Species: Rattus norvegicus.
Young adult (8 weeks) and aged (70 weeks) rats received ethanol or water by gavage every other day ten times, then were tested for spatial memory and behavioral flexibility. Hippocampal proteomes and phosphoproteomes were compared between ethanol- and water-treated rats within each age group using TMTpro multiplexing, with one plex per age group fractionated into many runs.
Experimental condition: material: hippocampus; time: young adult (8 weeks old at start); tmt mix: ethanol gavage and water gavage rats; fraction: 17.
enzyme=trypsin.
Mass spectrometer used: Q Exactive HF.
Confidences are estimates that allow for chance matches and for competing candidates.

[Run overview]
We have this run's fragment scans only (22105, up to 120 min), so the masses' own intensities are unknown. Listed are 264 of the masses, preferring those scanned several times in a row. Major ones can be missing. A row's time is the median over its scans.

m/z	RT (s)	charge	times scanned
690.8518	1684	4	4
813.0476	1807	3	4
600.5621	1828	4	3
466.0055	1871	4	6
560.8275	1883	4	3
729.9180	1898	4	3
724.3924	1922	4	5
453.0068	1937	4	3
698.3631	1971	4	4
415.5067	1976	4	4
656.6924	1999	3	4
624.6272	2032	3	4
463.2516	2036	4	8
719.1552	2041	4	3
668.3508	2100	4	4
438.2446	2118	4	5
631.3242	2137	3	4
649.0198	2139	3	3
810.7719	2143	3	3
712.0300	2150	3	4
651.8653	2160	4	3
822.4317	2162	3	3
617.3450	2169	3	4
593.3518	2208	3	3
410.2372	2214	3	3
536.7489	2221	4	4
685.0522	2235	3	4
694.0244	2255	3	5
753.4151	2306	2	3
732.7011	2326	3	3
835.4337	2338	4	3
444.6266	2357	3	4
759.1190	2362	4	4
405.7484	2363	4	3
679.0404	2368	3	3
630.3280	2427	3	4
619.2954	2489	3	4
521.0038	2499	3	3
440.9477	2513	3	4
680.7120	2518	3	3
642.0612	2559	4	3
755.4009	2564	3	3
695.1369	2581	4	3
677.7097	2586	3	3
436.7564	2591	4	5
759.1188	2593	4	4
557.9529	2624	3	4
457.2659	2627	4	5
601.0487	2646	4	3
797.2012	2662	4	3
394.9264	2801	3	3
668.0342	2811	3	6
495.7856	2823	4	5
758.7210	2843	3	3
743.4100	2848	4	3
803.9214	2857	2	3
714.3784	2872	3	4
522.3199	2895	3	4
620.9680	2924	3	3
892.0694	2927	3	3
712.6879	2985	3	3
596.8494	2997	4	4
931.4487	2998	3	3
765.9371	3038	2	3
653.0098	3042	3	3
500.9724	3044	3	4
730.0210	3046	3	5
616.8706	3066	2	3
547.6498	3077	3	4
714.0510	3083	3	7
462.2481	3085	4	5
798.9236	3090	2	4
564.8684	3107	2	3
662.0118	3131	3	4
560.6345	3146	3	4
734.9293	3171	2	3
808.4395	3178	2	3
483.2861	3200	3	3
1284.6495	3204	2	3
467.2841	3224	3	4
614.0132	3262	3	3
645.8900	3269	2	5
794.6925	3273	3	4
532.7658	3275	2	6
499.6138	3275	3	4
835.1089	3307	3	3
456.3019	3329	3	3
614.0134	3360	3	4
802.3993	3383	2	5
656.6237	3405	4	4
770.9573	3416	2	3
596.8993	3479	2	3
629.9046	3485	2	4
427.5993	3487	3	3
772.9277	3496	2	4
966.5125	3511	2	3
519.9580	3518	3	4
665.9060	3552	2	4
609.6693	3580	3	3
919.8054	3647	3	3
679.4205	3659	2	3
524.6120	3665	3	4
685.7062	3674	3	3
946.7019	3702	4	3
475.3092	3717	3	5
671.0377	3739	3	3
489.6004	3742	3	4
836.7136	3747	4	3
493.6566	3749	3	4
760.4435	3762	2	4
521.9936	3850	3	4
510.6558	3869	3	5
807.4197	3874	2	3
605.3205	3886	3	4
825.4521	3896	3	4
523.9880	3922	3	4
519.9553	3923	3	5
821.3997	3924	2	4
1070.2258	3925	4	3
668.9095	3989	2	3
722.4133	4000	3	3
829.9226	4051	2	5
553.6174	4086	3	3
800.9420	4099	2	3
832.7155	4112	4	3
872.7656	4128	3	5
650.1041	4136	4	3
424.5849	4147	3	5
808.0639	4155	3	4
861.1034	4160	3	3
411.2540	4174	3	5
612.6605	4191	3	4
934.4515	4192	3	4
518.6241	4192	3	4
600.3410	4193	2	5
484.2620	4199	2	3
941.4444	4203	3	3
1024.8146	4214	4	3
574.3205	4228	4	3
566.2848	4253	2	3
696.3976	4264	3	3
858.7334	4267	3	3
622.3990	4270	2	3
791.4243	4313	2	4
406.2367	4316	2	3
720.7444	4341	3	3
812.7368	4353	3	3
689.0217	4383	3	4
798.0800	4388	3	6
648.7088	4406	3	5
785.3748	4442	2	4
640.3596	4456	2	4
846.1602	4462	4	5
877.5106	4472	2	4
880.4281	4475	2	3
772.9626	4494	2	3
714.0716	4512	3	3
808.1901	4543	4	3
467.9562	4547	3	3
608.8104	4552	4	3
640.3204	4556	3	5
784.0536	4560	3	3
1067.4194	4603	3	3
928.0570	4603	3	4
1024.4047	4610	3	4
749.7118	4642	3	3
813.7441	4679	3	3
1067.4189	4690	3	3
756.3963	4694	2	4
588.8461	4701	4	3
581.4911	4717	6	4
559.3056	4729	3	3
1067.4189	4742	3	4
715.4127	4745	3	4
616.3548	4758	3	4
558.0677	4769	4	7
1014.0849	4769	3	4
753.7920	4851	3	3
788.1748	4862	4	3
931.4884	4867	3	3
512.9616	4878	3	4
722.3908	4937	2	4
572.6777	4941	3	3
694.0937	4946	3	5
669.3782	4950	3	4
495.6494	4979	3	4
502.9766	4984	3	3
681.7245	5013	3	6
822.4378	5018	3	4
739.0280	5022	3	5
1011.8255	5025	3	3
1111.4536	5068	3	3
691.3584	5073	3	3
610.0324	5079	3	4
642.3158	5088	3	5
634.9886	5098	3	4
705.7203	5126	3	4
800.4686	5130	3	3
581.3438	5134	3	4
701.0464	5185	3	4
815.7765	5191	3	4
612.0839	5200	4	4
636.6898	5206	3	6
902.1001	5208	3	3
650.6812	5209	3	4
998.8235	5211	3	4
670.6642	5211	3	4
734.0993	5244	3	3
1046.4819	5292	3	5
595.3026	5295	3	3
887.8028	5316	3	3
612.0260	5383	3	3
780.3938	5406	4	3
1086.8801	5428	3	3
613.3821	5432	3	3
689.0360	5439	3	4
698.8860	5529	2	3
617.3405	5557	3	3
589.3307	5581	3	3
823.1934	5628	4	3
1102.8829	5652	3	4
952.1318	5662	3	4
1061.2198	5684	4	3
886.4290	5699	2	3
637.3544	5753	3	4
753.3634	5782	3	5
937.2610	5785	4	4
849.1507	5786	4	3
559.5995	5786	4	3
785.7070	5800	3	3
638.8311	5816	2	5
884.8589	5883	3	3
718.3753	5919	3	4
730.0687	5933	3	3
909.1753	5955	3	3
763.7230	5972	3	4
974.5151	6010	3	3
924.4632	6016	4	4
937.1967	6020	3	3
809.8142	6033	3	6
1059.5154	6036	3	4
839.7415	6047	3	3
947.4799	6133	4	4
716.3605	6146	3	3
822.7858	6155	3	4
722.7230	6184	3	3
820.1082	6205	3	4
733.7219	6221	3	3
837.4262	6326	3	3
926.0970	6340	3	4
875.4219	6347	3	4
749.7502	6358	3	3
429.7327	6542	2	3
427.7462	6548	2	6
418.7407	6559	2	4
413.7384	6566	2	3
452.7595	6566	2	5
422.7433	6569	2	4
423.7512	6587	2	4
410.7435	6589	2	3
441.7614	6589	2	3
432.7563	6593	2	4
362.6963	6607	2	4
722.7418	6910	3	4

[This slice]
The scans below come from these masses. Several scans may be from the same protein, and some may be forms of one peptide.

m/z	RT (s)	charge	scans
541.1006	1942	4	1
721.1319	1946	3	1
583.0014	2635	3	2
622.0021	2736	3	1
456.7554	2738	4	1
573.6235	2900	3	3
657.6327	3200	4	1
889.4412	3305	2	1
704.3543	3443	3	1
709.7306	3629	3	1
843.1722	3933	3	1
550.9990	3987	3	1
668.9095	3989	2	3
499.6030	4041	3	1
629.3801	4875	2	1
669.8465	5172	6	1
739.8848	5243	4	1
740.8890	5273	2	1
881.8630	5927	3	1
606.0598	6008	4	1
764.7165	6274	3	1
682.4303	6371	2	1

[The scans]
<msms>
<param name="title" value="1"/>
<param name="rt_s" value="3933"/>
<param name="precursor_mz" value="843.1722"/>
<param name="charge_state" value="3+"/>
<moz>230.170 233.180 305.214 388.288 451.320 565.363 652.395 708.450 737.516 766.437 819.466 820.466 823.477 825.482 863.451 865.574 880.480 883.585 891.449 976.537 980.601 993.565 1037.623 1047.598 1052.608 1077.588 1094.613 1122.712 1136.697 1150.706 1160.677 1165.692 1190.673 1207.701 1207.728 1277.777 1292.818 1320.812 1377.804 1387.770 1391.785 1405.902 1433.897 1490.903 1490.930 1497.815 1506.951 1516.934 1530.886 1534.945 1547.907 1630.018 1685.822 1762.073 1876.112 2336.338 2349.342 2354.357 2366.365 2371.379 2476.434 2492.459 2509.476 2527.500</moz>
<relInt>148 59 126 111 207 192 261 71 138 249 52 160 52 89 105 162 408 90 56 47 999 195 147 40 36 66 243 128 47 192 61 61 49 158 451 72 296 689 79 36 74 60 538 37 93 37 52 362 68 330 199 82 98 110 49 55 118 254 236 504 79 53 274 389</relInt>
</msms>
Peptide: (tmtpro)-K(tmtpro)QN(deam)GIGILTLNNSNK(tmtpro)
Assignment confidence: 99%
Lower-ranked matches: nothing close
Peak annotations:
m/z 305.214: intact tag
m/z 451.320: y1
m/z 565.363: y2
m/z 652.395: y3
m/z 708.450: b8-H2O^2+
m/z 737.516: b1
m/z 766.437: y4
m/z 863.451: y5-NH3
m/z 865.574: b2
m/z 880.480: y5
m/z 976.537: y6-NH3
m/z 980.601: b3
m/z 993.565: y6
m/z 1037.623: b4
m/z 1077.588: y7-NH3
m/z 1094.613: y7
m/z 1122.712: a5
m/z 1150.706: b5
m/z 1190.673: y8-NH3
m/z 1207.701: y8
m/z 1207.728: b6
m/z 1292.818: a7
m/z 1320.812: b7
m/z 1377.804: y10
m/z 1405.902: a8
m/z 1433.897: b8
m/z 1506.951: a9
m/z 1516.934: b9-H2O
m/z 1530.886: y12-NH3
m/z 1534.945: b9
m/z 1547.907: y12
m/z 1630.018: b10-H2O
m/z 1762.073: b11
m/z 1876.112: b12
m/z 2527.500: prec

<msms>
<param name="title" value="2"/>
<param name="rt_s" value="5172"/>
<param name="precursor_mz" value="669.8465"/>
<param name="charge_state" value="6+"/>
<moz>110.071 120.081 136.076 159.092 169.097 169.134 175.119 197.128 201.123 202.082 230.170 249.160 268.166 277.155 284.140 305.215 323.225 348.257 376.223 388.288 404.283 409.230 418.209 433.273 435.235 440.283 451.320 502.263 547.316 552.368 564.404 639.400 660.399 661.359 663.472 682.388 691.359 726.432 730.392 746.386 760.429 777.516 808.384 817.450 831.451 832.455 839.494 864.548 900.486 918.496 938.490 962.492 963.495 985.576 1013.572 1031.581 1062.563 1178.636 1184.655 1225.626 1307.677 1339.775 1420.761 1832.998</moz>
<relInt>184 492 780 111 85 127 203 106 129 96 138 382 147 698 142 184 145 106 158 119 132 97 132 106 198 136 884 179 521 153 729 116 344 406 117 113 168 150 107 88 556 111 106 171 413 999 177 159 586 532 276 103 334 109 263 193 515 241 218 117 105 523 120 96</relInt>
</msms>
Peptide: (tmtpro)-AGNLYDISEDNSLQELDQPAAPVAVTSNASSTK(tmtpro)
Assignment confidence: 90%
Lower-ranked matches: nothing close
Peak annotations:
m/z 136.076: imm. Y
m/z 268.166: internal APV
m/z 305.215: intact tag
m/z 348.257: a1
m/z 433.273: b2
m/z 451.320: y1
m/z 547.316: b3
m/z 552.368: y2
m/z 639.400: y3
m/z 660.399: b4
m/z 726.432: y4
m/z 938.490: b6
m/z 1307.677: y23-H2O^2+
m/z 1832.998: y16

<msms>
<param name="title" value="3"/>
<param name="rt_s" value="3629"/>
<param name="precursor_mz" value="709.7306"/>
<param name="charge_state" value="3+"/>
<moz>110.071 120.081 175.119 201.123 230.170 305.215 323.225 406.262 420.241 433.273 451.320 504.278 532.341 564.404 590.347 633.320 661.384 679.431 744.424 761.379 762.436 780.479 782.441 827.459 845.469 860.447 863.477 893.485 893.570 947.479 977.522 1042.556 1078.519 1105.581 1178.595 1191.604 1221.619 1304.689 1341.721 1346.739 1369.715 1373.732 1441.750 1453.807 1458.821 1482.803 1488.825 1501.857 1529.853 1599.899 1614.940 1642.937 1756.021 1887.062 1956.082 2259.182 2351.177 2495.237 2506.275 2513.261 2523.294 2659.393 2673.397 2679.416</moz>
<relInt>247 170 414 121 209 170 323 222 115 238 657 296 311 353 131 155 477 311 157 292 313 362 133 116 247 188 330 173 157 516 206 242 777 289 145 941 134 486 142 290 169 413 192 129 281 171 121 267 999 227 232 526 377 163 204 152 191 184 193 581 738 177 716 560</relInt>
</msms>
Peptide: (tmtpro)-QVETTNQELTDLK(tmtpro)
Assignment confidence: 99%
Lower-ranked matches: nothing close
Peak annotations:
m/z 305.215: intact tag
m/z 433.273: b1
m/z 451.320: y1
m/z 532.341: b2
m/z 564.404: y2
m/z 661.384: b3
m/z 679.431: y3
m/z 744.424: b4-H2O
m/z 762.436: b4
m/z 780.479: y4
m/z 845.469: b5-H2O
m/z 863.477: b5
m/z 893.570: y5
m/z 977.522: b6
m/z 1105.581: b7

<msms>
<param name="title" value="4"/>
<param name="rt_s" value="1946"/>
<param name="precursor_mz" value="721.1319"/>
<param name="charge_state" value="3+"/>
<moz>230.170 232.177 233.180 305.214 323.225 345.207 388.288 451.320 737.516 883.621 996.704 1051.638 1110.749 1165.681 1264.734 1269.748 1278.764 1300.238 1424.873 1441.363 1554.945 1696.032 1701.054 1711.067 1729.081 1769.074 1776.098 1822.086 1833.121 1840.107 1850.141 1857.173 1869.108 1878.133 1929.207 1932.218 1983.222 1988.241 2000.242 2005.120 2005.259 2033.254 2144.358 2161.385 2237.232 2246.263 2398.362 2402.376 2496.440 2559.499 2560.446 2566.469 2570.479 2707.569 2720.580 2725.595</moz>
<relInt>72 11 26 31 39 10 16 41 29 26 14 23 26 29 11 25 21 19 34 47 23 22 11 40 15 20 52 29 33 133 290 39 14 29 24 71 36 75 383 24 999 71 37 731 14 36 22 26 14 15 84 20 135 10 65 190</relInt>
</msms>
Peptide: (tmtpro)-K(tmtpro)GQENLK(tmtpro)K(tmtpro)
Assignment confidence: 90%
Lower-ranked matches: nothing close
Peak annotations:
m/z 305.214: intact tag
m/z 451.320: y1
m/z 737.516: b1
m/z 883.621: y2
m/z 996.704: y3
m/z 1051.638: b4
m/z 1110.749: y4
m/z 1165.681: b5
m/z 1278.764: b6
m/z 1424.873: y7
m/z 1711.067: b7
m/z 2161.385: prec

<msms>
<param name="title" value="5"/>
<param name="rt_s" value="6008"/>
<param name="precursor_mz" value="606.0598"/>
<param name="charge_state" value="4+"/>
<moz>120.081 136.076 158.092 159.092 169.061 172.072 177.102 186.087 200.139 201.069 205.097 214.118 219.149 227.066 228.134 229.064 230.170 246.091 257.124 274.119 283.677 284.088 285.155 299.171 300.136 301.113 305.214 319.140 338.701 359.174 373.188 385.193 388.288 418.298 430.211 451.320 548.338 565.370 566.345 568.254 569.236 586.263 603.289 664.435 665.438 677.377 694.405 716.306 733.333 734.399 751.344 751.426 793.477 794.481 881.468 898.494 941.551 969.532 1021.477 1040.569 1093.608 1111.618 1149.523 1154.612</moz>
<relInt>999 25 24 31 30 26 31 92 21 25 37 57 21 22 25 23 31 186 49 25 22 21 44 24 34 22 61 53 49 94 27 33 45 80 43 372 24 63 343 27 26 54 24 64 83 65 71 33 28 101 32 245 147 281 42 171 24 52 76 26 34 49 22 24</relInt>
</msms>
Peptide: MNLASSFVNGFVNAAFGQDK(tmtpro)
Assignment confidence: 99%
Lower-ranked matches: nothing close
Peak annotations:
m/z 120.081: imm. F
m/z 158.092: internal NA-CO
m/z 172.072: internal NG
m/z 177.102: internal GF-CO
m/z 186.087: internal NA
m/z 200.139: internal NL-CO
m/z 205.097: internal GF
m/z 214.118: internal VN
m/z 228.134: internal NL
m/z 229.064: b2-NH3
m/z 246.091: b2
m/z 257.124: internal NAA
m/z 283.677: y2^2+
m/z 285.155: internal VNA
m/z 299.171: internal NLA
m/z 301.113: internal GQD
m/z 305.214: intact tag
m/z 319.140: internal NGF
m/z 338.701: y3-H2O^2+
m/z 359.174: b3
m/z 430.211: b4
m/z 451.320: y1
m/z 548.338: y2-H2O
m/z 566.345: y2
m/z 586.263: b6-H2O
m/z 677.377: y3-NH3
m/z 694.405: y3
m/z 733.333: b7-H2O
m/z 734.399: y4-NH3
m/z 751.344: b7
m/z 751.426: y4
m/z 881.468: y5-NH3
m/z 898.494: y5
m/z 969.532: y6
m/z 1021.477: b10
m/z 1040.569: y7
m/z 1154.612: y8

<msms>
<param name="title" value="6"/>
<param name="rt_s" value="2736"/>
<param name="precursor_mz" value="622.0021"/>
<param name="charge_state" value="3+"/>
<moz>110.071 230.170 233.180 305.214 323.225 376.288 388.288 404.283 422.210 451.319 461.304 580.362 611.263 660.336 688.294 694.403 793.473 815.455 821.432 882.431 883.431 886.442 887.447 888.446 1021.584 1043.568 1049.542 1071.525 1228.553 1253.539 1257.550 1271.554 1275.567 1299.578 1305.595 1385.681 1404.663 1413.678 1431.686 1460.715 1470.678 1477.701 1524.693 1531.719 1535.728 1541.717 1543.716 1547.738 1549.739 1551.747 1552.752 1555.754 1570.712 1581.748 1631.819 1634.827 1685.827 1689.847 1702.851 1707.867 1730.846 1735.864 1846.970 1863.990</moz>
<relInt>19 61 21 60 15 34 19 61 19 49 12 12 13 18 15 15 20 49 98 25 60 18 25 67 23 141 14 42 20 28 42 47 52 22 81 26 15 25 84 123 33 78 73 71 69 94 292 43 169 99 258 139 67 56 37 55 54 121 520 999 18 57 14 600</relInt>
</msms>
Peptide: (tmtpro)-VGGTSDVEVNEK(tmtpro) with a sodium ion in place of a proton (+21.982 Da); the site is not settled
Assignment confidence: 40%
Lower-ranked matches: nothing close
Peak annotations:
m/z 305.214: intact tag
m/z 376.288: a1
m/z 404.283: b1
m/z 451.319: y1
m/z 461.304: b2
m/z 580.362: y2
m/z 694.403: y3
m/z 793.473: y4
m/z 1021.584: y6
m/z 1071.525: b8
m/z 1385.681: y10-H2O
m/z 1413.678: b11
m/z 1460.715: y11
m/z 1863.990: prec

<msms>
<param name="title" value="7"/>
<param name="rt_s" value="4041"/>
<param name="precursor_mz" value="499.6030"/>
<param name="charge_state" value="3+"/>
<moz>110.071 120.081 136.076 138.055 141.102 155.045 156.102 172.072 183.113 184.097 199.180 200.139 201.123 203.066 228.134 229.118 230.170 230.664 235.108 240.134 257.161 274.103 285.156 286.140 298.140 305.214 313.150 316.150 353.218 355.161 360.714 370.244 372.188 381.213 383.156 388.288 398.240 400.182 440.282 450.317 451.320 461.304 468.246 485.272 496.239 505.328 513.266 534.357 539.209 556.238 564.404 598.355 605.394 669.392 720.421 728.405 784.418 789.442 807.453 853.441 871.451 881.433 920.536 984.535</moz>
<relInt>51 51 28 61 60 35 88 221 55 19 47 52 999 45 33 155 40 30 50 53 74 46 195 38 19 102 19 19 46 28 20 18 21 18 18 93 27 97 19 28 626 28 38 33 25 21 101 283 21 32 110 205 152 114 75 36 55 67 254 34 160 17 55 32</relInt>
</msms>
Peptide: DIGNIISDAM(ox)K(tmtpro)
Assignment confidence: 99%
Lower-ranked matches: nothing close
Peak annotations:
m/z 172.072: internal GN
m/z 200.139: internal NI-CO
m/z 201.123: a2
m/z 203.066: internal SD
m/z 228.134: internal NI
m/z 229.118: b2
m/z 274.103: internal SDA
m/z 285.156: internal IGN
m/z 286.140: b3
m/z 298.140: internal ISD-H2O
m/z 305.214: intact tag
m/z 316.150: internal ISD
m/z 372.188: a4
m/z 383.156: b4-NH3
m/z 398.240: internal IGNI
m/z 400.182: b4
m/z 451.320: y1
m/z 485.272: a5
m/z 496.239: b5-NH3
m/z 513.266: b5
m/z 534.357: y2-CH4SO
m/z 598.355: y2
m/z 605.394: y3-CH4SO
m/z 669.392: y3
m/z 720.421: y4-CH4SO
m/z 784.418: y4
m/z 807.453: y5-CH4SO
m/z 853.441: y5-H2O
m/z 871.451: y5
m/z 881.433: b9-H2O
m/z 920.536: y6-CH4SO
m/z 984.535: y6

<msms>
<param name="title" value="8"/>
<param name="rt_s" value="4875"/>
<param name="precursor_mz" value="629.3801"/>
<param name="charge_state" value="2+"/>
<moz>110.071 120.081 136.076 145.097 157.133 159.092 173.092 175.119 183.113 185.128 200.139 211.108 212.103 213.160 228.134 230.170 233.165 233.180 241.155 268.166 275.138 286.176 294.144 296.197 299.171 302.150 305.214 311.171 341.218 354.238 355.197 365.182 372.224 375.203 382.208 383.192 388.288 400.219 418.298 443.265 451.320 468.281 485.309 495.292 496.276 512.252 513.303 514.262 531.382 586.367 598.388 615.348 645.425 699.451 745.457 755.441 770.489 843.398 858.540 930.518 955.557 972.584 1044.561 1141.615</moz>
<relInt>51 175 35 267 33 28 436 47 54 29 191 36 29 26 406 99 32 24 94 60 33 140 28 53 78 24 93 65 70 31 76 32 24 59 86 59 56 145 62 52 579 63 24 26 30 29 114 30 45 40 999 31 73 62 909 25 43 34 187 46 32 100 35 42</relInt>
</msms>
Peptide: TALNLFFK(tmtpro)
Assignment confidence: 99%
Lower-ranked matches: nothing close
Peak annotations:
m/z 120.081: imm. F
m/z 145.097: a2
m/z 157.133: internal AL-CO
m/z 173.092: b2
m/z 185.128: internal AL
m/z 200.139: internal LN-CO
m/z 228.134: internal LN
m/z 268.166: b3-H2O
m/z 286.176: b3
m/z 299.171: internal ALN
m/z 305.214: intact tag
m/z 341.218: internal LNL
m/z 372.224: a4
m/z 375.203: internal NLF
m/z 382.208: b4-H2O
m/z 383.192: b4-NH3
m/z 400.219: b4
m/z 451.320: y1
m/z 485.309: a5
m/z 495.292: b5-H2O
m/z 496.276: b5-NH3
m/z 513.303: b5
m/z 598.388: y2
m/z 745.457: y3
m/z 858.540: y4
m/z 955.557: y5-NH3
m/z 972.584: y5

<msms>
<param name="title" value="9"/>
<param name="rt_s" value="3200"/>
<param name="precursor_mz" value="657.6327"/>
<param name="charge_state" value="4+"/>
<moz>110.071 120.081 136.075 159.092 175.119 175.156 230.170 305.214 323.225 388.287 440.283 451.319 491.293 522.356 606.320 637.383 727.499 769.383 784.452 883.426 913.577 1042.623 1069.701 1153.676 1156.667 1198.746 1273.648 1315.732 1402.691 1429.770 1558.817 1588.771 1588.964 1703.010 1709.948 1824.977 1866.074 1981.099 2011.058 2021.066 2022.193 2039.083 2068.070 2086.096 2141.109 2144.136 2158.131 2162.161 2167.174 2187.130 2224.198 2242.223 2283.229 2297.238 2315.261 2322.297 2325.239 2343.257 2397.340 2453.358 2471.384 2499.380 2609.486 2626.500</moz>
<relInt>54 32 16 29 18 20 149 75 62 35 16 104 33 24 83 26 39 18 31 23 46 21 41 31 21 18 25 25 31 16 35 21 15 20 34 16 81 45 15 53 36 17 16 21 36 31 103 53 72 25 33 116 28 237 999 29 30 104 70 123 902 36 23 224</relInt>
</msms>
Peptide: (tmtpro)-WDYNK(tmtpro)NEWK(tmtpro)K(tmtpro)
Assignment confidence: 90%
Lower-ranked matches: nothing close
Peak annotations:
m/z 136.075: imm. Y
m/z 159.092: imm. W
m/z 305.214: intact tag
m/z 451.319: y1
m/z 491.293: b1
m/z 606.320: b2
m/z 769.383: b3
m/z 883.426: b4
m/z 1069.701: y3
m/z 1198.746: y4
m/z 1315.732: b5
m/z 1429.770: b6
m/z 1558.817: b7
m/z 2022.193: y8

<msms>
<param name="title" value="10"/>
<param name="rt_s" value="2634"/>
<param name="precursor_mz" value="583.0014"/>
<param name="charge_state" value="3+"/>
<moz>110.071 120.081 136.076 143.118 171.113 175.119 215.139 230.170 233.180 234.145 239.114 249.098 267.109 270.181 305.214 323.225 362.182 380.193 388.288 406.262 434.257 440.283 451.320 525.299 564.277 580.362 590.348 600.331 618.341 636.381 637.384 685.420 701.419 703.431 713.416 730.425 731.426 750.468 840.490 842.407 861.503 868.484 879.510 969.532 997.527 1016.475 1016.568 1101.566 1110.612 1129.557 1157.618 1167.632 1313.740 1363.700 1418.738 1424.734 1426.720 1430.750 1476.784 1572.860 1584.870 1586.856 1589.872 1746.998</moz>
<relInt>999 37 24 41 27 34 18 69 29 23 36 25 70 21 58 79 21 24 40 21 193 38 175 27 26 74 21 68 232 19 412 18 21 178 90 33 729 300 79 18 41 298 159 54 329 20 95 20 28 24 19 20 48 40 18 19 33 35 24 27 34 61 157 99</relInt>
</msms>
Peptide: (tmtpro)-EPSLHEIGEK(tmtpro)
Assignment confidence: 99%
Lower-ranked matches: nothing close
Peak annotations:
m/z 110.071: imm. H
m/z 143.118: internal IG-CO
m/z 171.113: internal IG
m/z 239.114: internal HE-CO
m/z 249.098: internal HE-H2O
m/z 267.109: internal HE
m/z 305.214: intact tag
m/z 362.182: internal LHE-H2O
m/z 380.193: internal LHE
m/z 406.262: a1
m/z 434.257: b1
m/z 451.320: y1
m/z 564.277: internal PSLHE
m/z 580.362: y2
m/z 590.348: a3
m/z 600.331: b3-H2O
m/z 618.341: b3
m/z 637.384: y3
m/z 703.431: a4
m/z 713.416: b4-H2O
m/z 731.426: b4
m/z 750.468: y4
m/z 840.490: a5
m/z 861.503: y5-H2O
m/z 868.484: b5
m/z 879.510: y5
m/z 969.532: a6
m/z 997.527: b6
m/z 1016.568: y6
m/z 1110.612: b7
m/z 1167.632: b8
m/z 1313.740: y9
m/z 1746.998: prec

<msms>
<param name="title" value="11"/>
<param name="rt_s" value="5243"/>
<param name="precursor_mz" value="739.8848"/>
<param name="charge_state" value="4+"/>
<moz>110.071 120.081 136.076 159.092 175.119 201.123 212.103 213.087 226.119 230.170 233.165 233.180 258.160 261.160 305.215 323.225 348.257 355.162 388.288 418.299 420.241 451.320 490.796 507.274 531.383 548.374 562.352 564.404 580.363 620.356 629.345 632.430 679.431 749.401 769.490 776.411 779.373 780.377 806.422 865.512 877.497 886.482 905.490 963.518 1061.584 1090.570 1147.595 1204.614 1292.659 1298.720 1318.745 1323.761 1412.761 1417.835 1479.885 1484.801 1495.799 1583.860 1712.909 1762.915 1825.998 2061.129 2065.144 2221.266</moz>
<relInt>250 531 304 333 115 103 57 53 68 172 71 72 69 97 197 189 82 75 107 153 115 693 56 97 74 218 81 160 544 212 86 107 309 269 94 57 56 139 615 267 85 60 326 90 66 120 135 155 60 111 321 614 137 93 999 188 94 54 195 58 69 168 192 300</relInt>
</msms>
Peptide: (tmtpro)-DSLEGVGQGGPGAEEGSFIWVEK(tmtpro)
Assignment confidence: 99%
Lower-ranked matches: nothing close
Peak annotations:
m/z 120.081: imm. F
m/z 159.092: imm. W
m/z 212.103: internal GGP
m/z 226.119: internal PGA
m/z 305.215: intact tag
m/z 355.162: internal PGAE
m/z 420.241: b1
m/z 451.320: y1
m/z 507.274: b2
m/z 562.352: y2-H2O
m/z 580.363: y2
m/z 620.356: b3
m/z 679.431: y3
m/z 749.401: b4
m/z 806.422: b5
m/z 865.512: y4
m/z 877.497: a6
m/z 905.490: b6
m/z 1090.570: b8
m/z 1147.595: b9
m/z 1204.614: b10

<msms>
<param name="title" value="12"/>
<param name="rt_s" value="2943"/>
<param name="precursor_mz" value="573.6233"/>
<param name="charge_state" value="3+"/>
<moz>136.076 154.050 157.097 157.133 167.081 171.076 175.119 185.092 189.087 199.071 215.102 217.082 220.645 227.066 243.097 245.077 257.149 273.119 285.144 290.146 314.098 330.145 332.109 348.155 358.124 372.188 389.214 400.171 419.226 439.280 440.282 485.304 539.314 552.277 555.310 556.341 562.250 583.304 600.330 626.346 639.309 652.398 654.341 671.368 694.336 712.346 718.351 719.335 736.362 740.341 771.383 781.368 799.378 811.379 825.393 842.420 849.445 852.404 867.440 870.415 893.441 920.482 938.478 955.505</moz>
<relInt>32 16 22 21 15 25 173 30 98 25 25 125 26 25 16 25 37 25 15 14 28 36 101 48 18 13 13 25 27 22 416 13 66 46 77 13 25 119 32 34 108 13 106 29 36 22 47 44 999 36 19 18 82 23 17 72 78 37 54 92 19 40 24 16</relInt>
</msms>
Peptide: (tmtpro)-SEDYALPSYVDR
Assignment confidence: 99%
Lower-ranked matches: nothing close
Peak annotations:
m/z 136.076: imm. Y
m/z 157.097: internal PS-CO
m/z 167.081: internal PS-H2O
m/z 175.119: y1
m/z 185.092: internal PS
m/z 215.102: internal VD
m/z 217.082: internal ED-CO
m/z 227.066: internal ED-H2O
m/z 245.077: internal ED
m/z 273.119: y2-NH3
m/z 290.146: y2
m/z 330.145: internal PSY-H2O
m/z 348.155: internal PSY
m/z 372.188: y3-NH3
m/z 389.214: y3
m/z 552.277: y4
m/z 562.250: internal PSYVD
m/z 639.309: y5
m/z 718.351: y6-H2O
m/z 719.335: y6-NH3
m/z 736.362: y6
m/z 771.383: a4
m/z 781.368: b4-H2O
m/z 799.378: b4
m/z 842.420: a5
m/z 849.445: y7
m/z 852.404: b5-H2O
m/z 870.415: b5
m/z 920.482: y8

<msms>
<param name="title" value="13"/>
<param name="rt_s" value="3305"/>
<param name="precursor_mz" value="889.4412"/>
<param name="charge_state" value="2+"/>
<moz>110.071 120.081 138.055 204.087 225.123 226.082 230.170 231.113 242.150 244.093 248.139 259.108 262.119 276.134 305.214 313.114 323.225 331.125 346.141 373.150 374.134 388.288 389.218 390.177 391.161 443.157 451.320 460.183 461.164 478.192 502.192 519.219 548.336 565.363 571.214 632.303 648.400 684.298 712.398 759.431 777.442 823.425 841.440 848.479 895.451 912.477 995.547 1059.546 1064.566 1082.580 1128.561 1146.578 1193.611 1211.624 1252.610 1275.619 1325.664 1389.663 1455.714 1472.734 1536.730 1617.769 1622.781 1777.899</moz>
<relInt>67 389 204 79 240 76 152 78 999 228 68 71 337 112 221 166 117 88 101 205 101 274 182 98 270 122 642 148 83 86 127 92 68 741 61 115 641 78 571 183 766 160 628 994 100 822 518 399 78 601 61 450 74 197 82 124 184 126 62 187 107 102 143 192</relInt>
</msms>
Peptide: IQFNESFAEM(ox)NK(tmtpro)
Assignment confidence: 99%
Lower-ranked matches: nothing close
Peak annotations:
m/z 120.081: imm. F
m/z 225.123: b2-NH3
m/z 226.082: internal NE-H2O
m/z 242.150: b2
m/z 244.093: internal NE
m/z 248.139: internal QF-CO
m/z 262.119: internal FN
m/z 276.134: internal QF
m/z 305.214: intact tag
m/z 313.114: internal NES-H2O
m/z 331.125: internal NES
m/z 373.150: internal FNE-H2O
m/z 389.218: b3
m/z 390.177: internal QFN
m/z 391.161: internal FNE
m/z 451.320: y1
m/z 478.192: internal FNES
m/z 519.219: internal QFNE
m/z 548.336: y2-NH3
m/z 565.363: y2
m/z 632.303: b5
m/z 648.400: y3-CH4SO
m/z 712.398: y3
m/z 777.442: y4-CH4SO
m/z 823.425: y4-H2O
m/z 841.440: y4
m/z 848.479: y5-CH4SO
m/z 895.451: y5-NH3
m/z 912.477: y5
m/z 995.547: y6-CH4SO
m/z 1059.546: y6
m/z 1082.580: y7-CH4SO
m/z 1128.561: y7-H2O
m/z 1146.578: y7
m/z 1211.624: y8-CH4SO
m/z 1275.619: y8
m/z 1325.664: y9-CH4SO
m/z 1389.663: y9
m/z 1472.734: y10-CH4SO
m/z 1536.730: y10

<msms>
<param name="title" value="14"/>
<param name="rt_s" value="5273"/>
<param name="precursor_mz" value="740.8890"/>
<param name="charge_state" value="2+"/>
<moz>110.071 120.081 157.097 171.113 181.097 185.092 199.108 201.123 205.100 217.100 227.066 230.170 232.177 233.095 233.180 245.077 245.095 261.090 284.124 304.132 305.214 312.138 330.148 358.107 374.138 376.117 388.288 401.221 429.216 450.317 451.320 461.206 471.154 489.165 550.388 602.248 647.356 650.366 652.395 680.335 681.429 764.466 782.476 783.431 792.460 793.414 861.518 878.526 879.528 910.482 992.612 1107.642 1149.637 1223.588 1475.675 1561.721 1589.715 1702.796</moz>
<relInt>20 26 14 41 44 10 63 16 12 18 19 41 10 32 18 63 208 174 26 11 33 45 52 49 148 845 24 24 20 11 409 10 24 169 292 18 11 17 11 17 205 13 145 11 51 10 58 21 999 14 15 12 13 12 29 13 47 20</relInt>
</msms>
Peptide: (ac)-AMEDIPTMVK(tmtpro)
Assignment confidence: 99%
Lower-ranked matches: nothing close
Peak annotations:
m/z 171.113: internal PT-CO
m/z 181.097: internal PT-H2O
m/z 199.108: internal PT
m/z 205.100: internal TM-CO
m/z 217.100: a2
m/z 227.066: internal ED-H2O
m/z 233.095: internal TM
m/z 245.077: internal ED
m/z 245.095: b2
m/z 261.090: internal ME
m/z 305.214: intact tag
m/z 312.138: internal PTM-H2O
m/z 330.148: internal PTM
m/z 358.107: internal MED-H2O
m/z 374.138: b3
m/z 376.117: internal MED
m/z 429.216: internal PTMV
m/z 451.320: y1
m/z 471.154: b4-H2O
m/z 489.165: b4
m/z 550.388: y2
m/z 602.248: b5
m/z 681.429: y3
m/z 764.466: y4-H2O
m/z 782.476: y4
m/z 861.518: y5-H2O
m/z 879.528: y5
m/z 992.612: y6
m/z 1107.642: y7

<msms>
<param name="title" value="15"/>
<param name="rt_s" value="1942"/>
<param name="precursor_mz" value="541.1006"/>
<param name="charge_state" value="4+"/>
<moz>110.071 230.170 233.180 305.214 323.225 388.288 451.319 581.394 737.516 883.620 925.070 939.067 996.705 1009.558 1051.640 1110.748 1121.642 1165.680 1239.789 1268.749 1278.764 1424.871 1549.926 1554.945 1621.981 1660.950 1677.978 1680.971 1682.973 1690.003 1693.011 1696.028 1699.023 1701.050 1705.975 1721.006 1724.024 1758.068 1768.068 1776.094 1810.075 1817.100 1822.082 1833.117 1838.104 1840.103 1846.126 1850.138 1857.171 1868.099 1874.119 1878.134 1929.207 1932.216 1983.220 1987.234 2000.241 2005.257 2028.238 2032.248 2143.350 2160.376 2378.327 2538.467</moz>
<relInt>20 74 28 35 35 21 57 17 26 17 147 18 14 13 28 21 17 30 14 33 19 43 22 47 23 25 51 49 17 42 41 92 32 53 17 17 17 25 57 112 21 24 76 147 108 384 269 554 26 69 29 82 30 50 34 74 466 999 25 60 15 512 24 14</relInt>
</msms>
The same neutral mass as scan 4, in a different charge state and at about the same time. The peaks in common include scan 4's b4, b5, b6, y1, y2, y3, y4 and y7.
Peptide: (tmtpro)-K(tmtpro)GQENLK(tmtpro)K(tmtpro)
Assignment confidence: 90%
Lower-ranked matches: nothing close
Peak annotations:
m/z 305.214: intact tag
m/z 451.319: y1
m/z 737.516: b1
m/z 883.620: y2
m/z 996.705: y3
m/z 1051.640: b4
m/z 1110.748: y4
m/z 1165.680: b5
m/z 1239.789: y5
m/z 1278.764: b6
m/z 1424.871: y7

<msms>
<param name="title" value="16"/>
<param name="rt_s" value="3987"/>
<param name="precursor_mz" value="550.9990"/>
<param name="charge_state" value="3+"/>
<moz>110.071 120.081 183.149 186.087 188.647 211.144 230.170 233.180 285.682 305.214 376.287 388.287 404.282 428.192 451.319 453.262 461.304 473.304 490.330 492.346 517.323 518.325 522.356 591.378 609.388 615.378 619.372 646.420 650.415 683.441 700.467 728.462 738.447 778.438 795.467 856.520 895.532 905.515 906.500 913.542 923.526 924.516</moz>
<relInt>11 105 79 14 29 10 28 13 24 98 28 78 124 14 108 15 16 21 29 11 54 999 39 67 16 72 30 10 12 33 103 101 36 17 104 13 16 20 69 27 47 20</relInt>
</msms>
Peptide: (tmtpro)-VNPIQGFS(-h2o)AK(tmtpro)
Assignment confidence: 85%
Lower-ranked matches: nothing close
Peak annotations:
m/z 120.081: imm. F
m/z 183.149: internal PI-CO
m/z 186.087: internal QG
m/z 211.144: internal PI
m/z 305.214: intact tag
m/z 376.287: a1
m/z 404.282: b1
m/z 451.319: y1
m/z 453.262: y6-H2O^2+
m/z 490.330: a2
m/z 518.325: b2
m/z 522.356: y2
m/z 591.378: y3
m/z 615.378: b3
m/z 700.467: a4
m/z 728.462: b4
m/z 738.447: y4
m/z 778.438: y5-NH3
m/z 795.467: y5
m/z 856.520: b5
m/z 895.532: b6-H2O
m/z 905.515: y6-H2O
m/z 906.500: y6-NH3
m/z 913.542: b6
m/z 923.526: y6

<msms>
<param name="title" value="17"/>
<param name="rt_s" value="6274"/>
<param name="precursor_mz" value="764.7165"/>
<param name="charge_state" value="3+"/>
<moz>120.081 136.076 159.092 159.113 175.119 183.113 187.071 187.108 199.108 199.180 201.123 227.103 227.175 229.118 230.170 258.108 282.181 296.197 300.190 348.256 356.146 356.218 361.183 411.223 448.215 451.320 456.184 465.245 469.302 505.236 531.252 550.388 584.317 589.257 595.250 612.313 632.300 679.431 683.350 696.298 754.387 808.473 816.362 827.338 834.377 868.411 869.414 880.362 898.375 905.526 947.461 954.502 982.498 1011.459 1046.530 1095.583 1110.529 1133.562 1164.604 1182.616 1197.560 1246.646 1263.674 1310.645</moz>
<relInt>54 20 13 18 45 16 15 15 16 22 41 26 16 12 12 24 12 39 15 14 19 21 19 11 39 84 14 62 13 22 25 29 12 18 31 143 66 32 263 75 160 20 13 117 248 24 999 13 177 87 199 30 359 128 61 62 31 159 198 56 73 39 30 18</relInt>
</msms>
Peptide: (tmtpro)-C(cam)FAADIISVLAMTM(ox)SGER
Assignment confidence: 99%
Lower-ranked matches: nothing close
Peak annotations:
m/z 120.081: imm. F
m/z 159.113: internal SV-CO
m/z 175.119: y1
m/z 183.113: internal IS-H2O
m/z 187.071: internal AD
m/z 187.108: internal SV
m/z 199.180: internal II-CO
m/z 201.123: internal IS
m/z 227.175: internal II
m/z 229.118: internal DI
m/z 258.108: internal AAD
m/z 282.181: internal ISV-H2O
m/z 300.190: internal ISV
m/z 361.183: y3
m/z 448.215: y4
m/z 465.245: b1
m/z 531.252: y5-CH4SO
m/z 584.317: a2
m/z 595.250: y5
m/z 612.313: b2
m/z 632.300: y6-CH4SO
m/z 683.350: b3
m/z 696.298: y6
m/z 754.387: b4
m/z 827.338: y7
m/z 834.377: y8-CH4SO
m/z 869.414: b5
m/z 880.362: y8-H2O
m/z 898.375: y8
m/z 947.461: y9-CH4SO
m/z 954.502: a6
m/z 982.498: b6
m/z 1011.459: y9
m/z 1046.530: y10-CH4SO
m/z 1095.583: b7
m/z 1110.529: y10
m/z 1133.562: y11-CH4SO
m/z 1164.604: b8-H2O
m/z 1182.616: b8
m/z 1197.560: y11
m/z 1246.646: y12-CH4SO
m/z 1263.674: b9-H2O
m/z 1310.645: y12

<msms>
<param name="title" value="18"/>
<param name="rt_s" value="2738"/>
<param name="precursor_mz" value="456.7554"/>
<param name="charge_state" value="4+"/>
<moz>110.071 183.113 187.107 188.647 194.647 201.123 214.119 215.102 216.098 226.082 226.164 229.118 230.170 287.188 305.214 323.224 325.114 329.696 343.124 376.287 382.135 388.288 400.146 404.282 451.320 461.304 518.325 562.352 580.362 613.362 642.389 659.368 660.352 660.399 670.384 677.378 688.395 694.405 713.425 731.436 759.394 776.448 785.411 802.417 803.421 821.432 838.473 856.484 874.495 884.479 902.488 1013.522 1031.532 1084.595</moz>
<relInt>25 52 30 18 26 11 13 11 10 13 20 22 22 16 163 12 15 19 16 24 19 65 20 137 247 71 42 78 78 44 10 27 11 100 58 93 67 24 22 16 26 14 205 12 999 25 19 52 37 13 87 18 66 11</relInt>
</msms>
Peptide: (tmtpro)-VGGT(-h2o)SDVEVNEK(tmtpro)
Assignment confidence: 50%
Lower-ranked matches: (tmtpro)-VGGTS(-h2o)DVEVNEK(tmtpro) (confidence 35%)
Peak annotations for the first candidate:
m/z 187.107: internal DV-CO
m/z 201.123: internal VE-CO
m/z 214.119: internal VN
m/z 215.102: internal DV
m/z 226.164: y1^2+
m/z 229.118: internal VE
m/z 305.214: intact tag
m/z 343.124: internal GT(-h2o)SD
m/z 376.287: a1
m/z 404.282: b1
m/z 451.320: y1
m/z 461.304: b2
m/z 518.325: b3
m/z 562.352: y2-H2O
m/z 580.362: y2
m/z 660.399: a5
m/z 670.384: b5-H2O
m/z 677.378: y3-NH3
m/z 688.395: b5
m/z 694.405: y3
m/z 776.448: y4-NH3
m/z 785.411: b6-H2O
m/z 803.421: b6
m/z 874.495: a7
m/z 884.479: b7-H2O
m/z 902.488: b7
m/z 1013.522: b8-H2O
m/z 1031.532: b8

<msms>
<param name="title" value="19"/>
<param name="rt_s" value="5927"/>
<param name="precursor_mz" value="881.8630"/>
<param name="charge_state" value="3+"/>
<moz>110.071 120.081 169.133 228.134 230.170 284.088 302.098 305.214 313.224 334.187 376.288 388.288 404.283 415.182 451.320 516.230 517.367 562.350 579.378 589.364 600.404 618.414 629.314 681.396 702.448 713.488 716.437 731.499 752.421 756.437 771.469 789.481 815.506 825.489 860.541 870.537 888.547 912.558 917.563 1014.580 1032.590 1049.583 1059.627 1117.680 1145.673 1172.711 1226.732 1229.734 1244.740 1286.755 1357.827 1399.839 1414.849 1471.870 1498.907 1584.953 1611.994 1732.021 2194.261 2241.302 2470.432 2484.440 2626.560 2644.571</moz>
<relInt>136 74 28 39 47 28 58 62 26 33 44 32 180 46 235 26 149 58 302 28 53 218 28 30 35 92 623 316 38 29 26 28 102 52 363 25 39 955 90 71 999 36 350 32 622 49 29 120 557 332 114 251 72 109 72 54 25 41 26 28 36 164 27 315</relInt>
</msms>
Peptide: (tmtpro)-VLTLEGDLVLGGLFPVHQK(tmtpro)
Assignment confidence: 99%
Lower-ranked matches: nothing close
Peak annotations:
m/z 110.071: imm. H
m/z 120.081: imm. F
m/z 228.134: internal LGG
m/z 284.088: internal EGD-H2O
m/z 302.098: internal EGD
m/z 305.214: intact tag
m/z 334.187: internal PVH
m/z 376.288: a1
m/z 404.283: b1
m/z 415.182: internal LEGD
m/z 451.320: y1
m/z 517.367: b2
m/z 562.350: y2-NH3
m/z 579.378: y2
m/z 600.404: b3-H2O
m/z 618.414: b3
m/z 713.488: b4-H2O
m/z 716.437: y3
m/z 731.499: b4
m/z 815.506: y4
m/z 860.541: b5
m/z 912.558: y5
m/z 917.563: b6
m/z 1014.580: b7-H2O
m/z 1032.590: b7
m/z 1059.627: y6
m/z 1117.680: a8
m/z 1145.673: b8
m/z 1172.711: y7
m/z 1226.732: b9-H2O
m/z 1229.734: y8
m/z 1244.740: b9
m/z 1286.755: y9
m/z 1357.827: b10
m/z 1399.839: y10
m/z 1414.849: b11
m/z 1471.870: b12
m/z 1498.907: y11
m/z 1584.953: b13
m/z 1611.994: y12
m/z 1732.021: b14

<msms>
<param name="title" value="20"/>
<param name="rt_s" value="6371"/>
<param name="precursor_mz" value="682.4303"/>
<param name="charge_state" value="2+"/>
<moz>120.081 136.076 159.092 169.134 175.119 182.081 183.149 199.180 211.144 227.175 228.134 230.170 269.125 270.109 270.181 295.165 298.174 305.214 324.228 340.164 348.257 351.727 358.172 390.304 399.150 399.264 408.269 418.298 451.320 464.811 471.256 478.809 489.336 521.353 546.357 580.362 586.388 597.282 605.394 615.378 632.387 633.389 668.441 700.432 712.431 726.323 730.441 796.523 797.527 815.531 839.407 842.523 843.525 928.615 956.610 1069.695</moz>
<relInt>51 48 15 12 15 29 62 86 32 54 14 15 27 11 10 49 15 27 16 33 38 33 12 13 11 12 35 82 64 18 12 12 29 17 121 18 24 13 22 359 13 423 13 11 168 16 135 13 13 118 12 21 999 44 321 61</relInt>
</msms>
Peptide: (tmtpro)-LQSPIILLY
Assignment confidence: 99%
Lower-ranked matches: nothing close
Peak annotations:
m/z 136.076: imm. Y
m/z 182.081: y1
m/z 183.149: internal PI-CO
m/z 199.180: internal II-CO
m/z 211.144: internal PI
m/z 227.175: internal II
m/z 295.165: y2
m/z 298.174: internal SPI
m/z 305.214: intact tag
m/z 324.228: internal PII
m/z 390.304: a1
m/z 418.298: b1
m/z 546.357: b2
m/z 605.394: a3
m/z 615.378: b3-H2O
m/z 633.389: b3
m/z 712.431: b4-H2O
m/z 730.441: b4
m/z 815.531: a5
m/z 843.525: b5
m/z 928.615: a6
m/z 956.610: b6
m/z 1069.695: b7

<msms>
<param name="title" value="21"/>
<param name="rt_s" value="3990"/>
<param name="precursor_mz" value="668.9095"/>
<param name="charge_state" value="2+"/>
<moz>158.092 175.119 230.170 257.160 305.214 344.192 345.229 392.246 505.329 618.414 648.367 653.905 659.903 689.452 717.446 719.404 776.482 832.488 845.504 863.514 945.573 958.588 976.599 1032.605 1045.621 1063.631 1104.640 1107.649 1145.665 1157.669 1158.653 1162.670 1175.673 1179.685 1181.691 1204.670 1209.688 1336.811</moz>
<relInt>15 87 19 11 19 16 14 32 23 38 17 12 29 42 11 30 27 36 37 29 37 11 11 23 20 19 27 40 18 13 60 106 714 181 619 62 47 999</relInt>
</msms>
Peptide: (tmtpro)-SLLASSLSVR
Assignment confidence: 99%
Lower-ranked matches: nothing close
Peak annotations:
m/z 158.092: y1-NH3
m/z 175.119: y1
m/z 257.160: y2-NH3
m/z 305.214: intact tag
m/z 344.192: y3-NH3
m/z 392.246: b1
m/z 505.329: b2
m/z 618.414: b3
m/z 648.367: y6
m/z 659.903: prec-H2O^2+
m/z 689.452: b4
m/z 719.404: y7
m/z 776.482: b5
m/z 832.488: y8
m/z 845.504: b6-H2O
m/z 863.514: b6
m/z 945.573: y9
m/z 958.588: b7-H2O
m/z 976.599: b7
m/z 1045.621: b8-H2O
m/z 1063.631: b8
m/z 1336.811: prec

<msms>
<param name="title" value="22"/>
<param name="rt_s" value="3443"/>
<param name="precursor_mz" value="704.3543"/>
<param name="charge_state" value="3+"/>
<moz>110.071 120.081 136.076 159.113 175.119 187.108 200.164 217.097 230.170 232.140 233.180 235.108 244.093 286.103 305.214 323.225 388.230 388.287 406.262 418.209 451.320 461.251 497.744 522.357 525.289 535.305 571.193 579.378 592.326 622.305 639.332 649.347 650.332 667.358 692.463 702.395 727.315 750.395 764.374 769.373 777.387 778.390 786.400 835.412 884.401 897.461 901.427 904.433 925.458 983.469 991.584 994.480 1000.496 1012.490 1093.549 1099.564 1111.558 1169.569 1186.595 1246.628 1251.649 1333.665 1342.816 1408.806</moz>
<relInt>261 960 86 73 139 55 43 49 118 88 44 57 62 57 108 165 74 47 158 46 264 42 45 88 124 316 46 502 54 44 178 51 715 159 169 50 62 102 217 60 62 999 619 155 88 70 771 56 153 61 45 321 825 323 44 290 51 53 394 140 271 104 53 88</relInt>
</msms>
Peptide: (tmtpro)-TEDQFSVVDFNHNVR
Assignment confidence: 99%
Lower-ranked matches: nothing close
Peak annotations:
m/z 110.071: imm. H
m/z 120.081: imm. F
m/z 159.113: internal SV-CO
m/z 175.119: y1
m/z 187.108: internal SV
m/z 217.097: internal FS-H2O
m/z 235.108: internal FS
m/z 244.093: internal DQ
m/z 305.214: intact tag
m/z 388.230: y3
m/z 406.262: b1
m/z 525.289: y4
m/z 535.305: b2
m/z 622.305: y5-NH3
m/z 639.332: y5
m/z 650.332: b3
m/z 750.395: a4
m/z 769.373: y6-NH3
m/z 778.390: b4
m/z 786.400: y6
m/z 884.401: y7-NH3
m/z 897.461: a5
m/z 901.427: y7
m/z 925.458: b5
m/z 983.469: y8-NH3
m/z 994.480: b6-H2O
m/z 1000.496: y8
m/z 1012.490: b6
m/z 1093.549: b7-H2O
m/z 1099.564: y9
m/z 1111.558: b7
m/z 1169.569: y10-NH3
m/z 1186.595: y10
m/z 1333.665: y11

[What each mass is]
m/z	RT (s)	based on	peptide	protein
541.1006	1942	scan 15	(tmtpro)-K(tmtpro)GQENLK(tmtpro)K(tmtpro)	Strn (or a close relative)
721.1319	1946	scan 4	(tmtpro)-K(tmtpro)GQENLK(tmtpro)K(tmtpro)	Strn (or a close relative)
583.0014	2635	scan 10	(tmtpro)-EPSLHEIGEK(tmtpro)	Fgf12
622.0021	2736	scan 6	(tmtpro)-VGGTSDVEVNEK(tmtpro) plus a sodium ion in place of a proton (+21.982 Da), site not determined (only a guess)	Hspd1, if the peptide is right
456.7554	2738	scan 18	(tmtpro)-VGGT(-h2o)SDVEVNEK(tmtpro) (site uncertain)	Hspd1
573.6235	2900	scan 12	(tmtpro)-SEDYALPSYVDR	Cox4i1
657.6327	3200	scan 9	(tmtpro)-WDYNK(tmtpro)NEWK(tmtpro)K(tmtpro)	Cox4i1
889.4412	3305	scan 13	IQFNESFAEM(ox)NK(tmtpro)	Cox4i1
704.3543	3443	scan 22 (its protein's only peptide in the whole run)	(tmtpro)-TEDQFSVVDFNHNVR	Itih2 (rests on one peptide)
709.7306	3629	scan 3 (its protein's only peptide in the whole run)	(tmtpro)-QVETTNQELTDLK(tmtpro)	Akap9 (rests on one peptide)
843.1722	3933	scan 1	(tmtpro)-K(tmtpro)QN(deam)GIGILTLNNSNK(tmtpro)	Echdc1
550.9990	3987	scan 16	(tmtpro)-VNPIQGFS(-h2o)AK(tmtpro)	Cox4i1
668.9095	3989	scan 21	(tmtpro)-SLLASSLSVR	Echdc1
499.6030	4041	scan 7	DIGNIISDAM(ox)K(tmtpro)	Hspd1
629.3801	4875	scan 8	TALNLFFK(tmtpro)	Copa
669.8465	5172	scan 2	(tmtpro)-AGNLYDISEDNSLQELDQPAAPVAVTSNASSTK(tmtpro)	Grin2b
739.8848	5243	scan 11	(tmtpro)-DSLEGVGQGGPGAEEGSFIWVEK(tmtpro)	Palm3
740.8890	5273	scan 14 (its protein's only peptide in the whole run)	(ac)-AMEDIPTMVK(tmtpro)	Slc14a1 (rests on one peptide)
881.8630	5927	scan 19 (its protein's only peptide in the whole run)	(tmtpro)-VLTLEGDLVLGGLFPVHQK(tmtpro)	Grm2 (rests on one peptide)
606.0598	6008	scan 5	MNLASSFVNGFVNAAFGQDK(tmtpro)	Psmd2
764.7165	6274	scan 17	(tmtpro)-C(cam)FAADIISVLAMTM(ox)SGER	Psmd2
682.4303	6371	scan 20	(tmtpro)-LQSPIILLY	Grin2b

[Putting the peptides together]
- Scans 1 and 21: 2 peptides of Ethylmalonyl-CoA decarboxylase (Echdc1, Q6AYG5). These scans cover residues 4-13 and 52-66 of its 299 residues.
- Scans 2 and 20: 2 peptides of Glutamate receptor ionotropic, NMDA 2B (Grin2b, Q00960). These scans cover residues 223-231 and 1248-1280 of its 1482 residues.
- Scans 5 and 17: 2 peptides of 26S proteasome non-ATPase regulatory subunit 2 (Psmd2, Q4FZT9). These scans cover residues 120-137 and 370-389 of its 908 residues.
- Scans 7 and 18: 2 peptides of 60 kDa heat shock protein, mitochondrial (Hspd1, P63039). These scans cover residues 181-191 and 406-417 of its 573 residues. Scan 6 may belong here too.
- Scans 9, 12, 13 and 16: 4 peptides of Cytochrome c oxidase subunit 4 isoform 1, mitochondrial (Cox4i1, P10888). These scans cover residues 30-41, 84-95 and 150-169 of its 169 residues.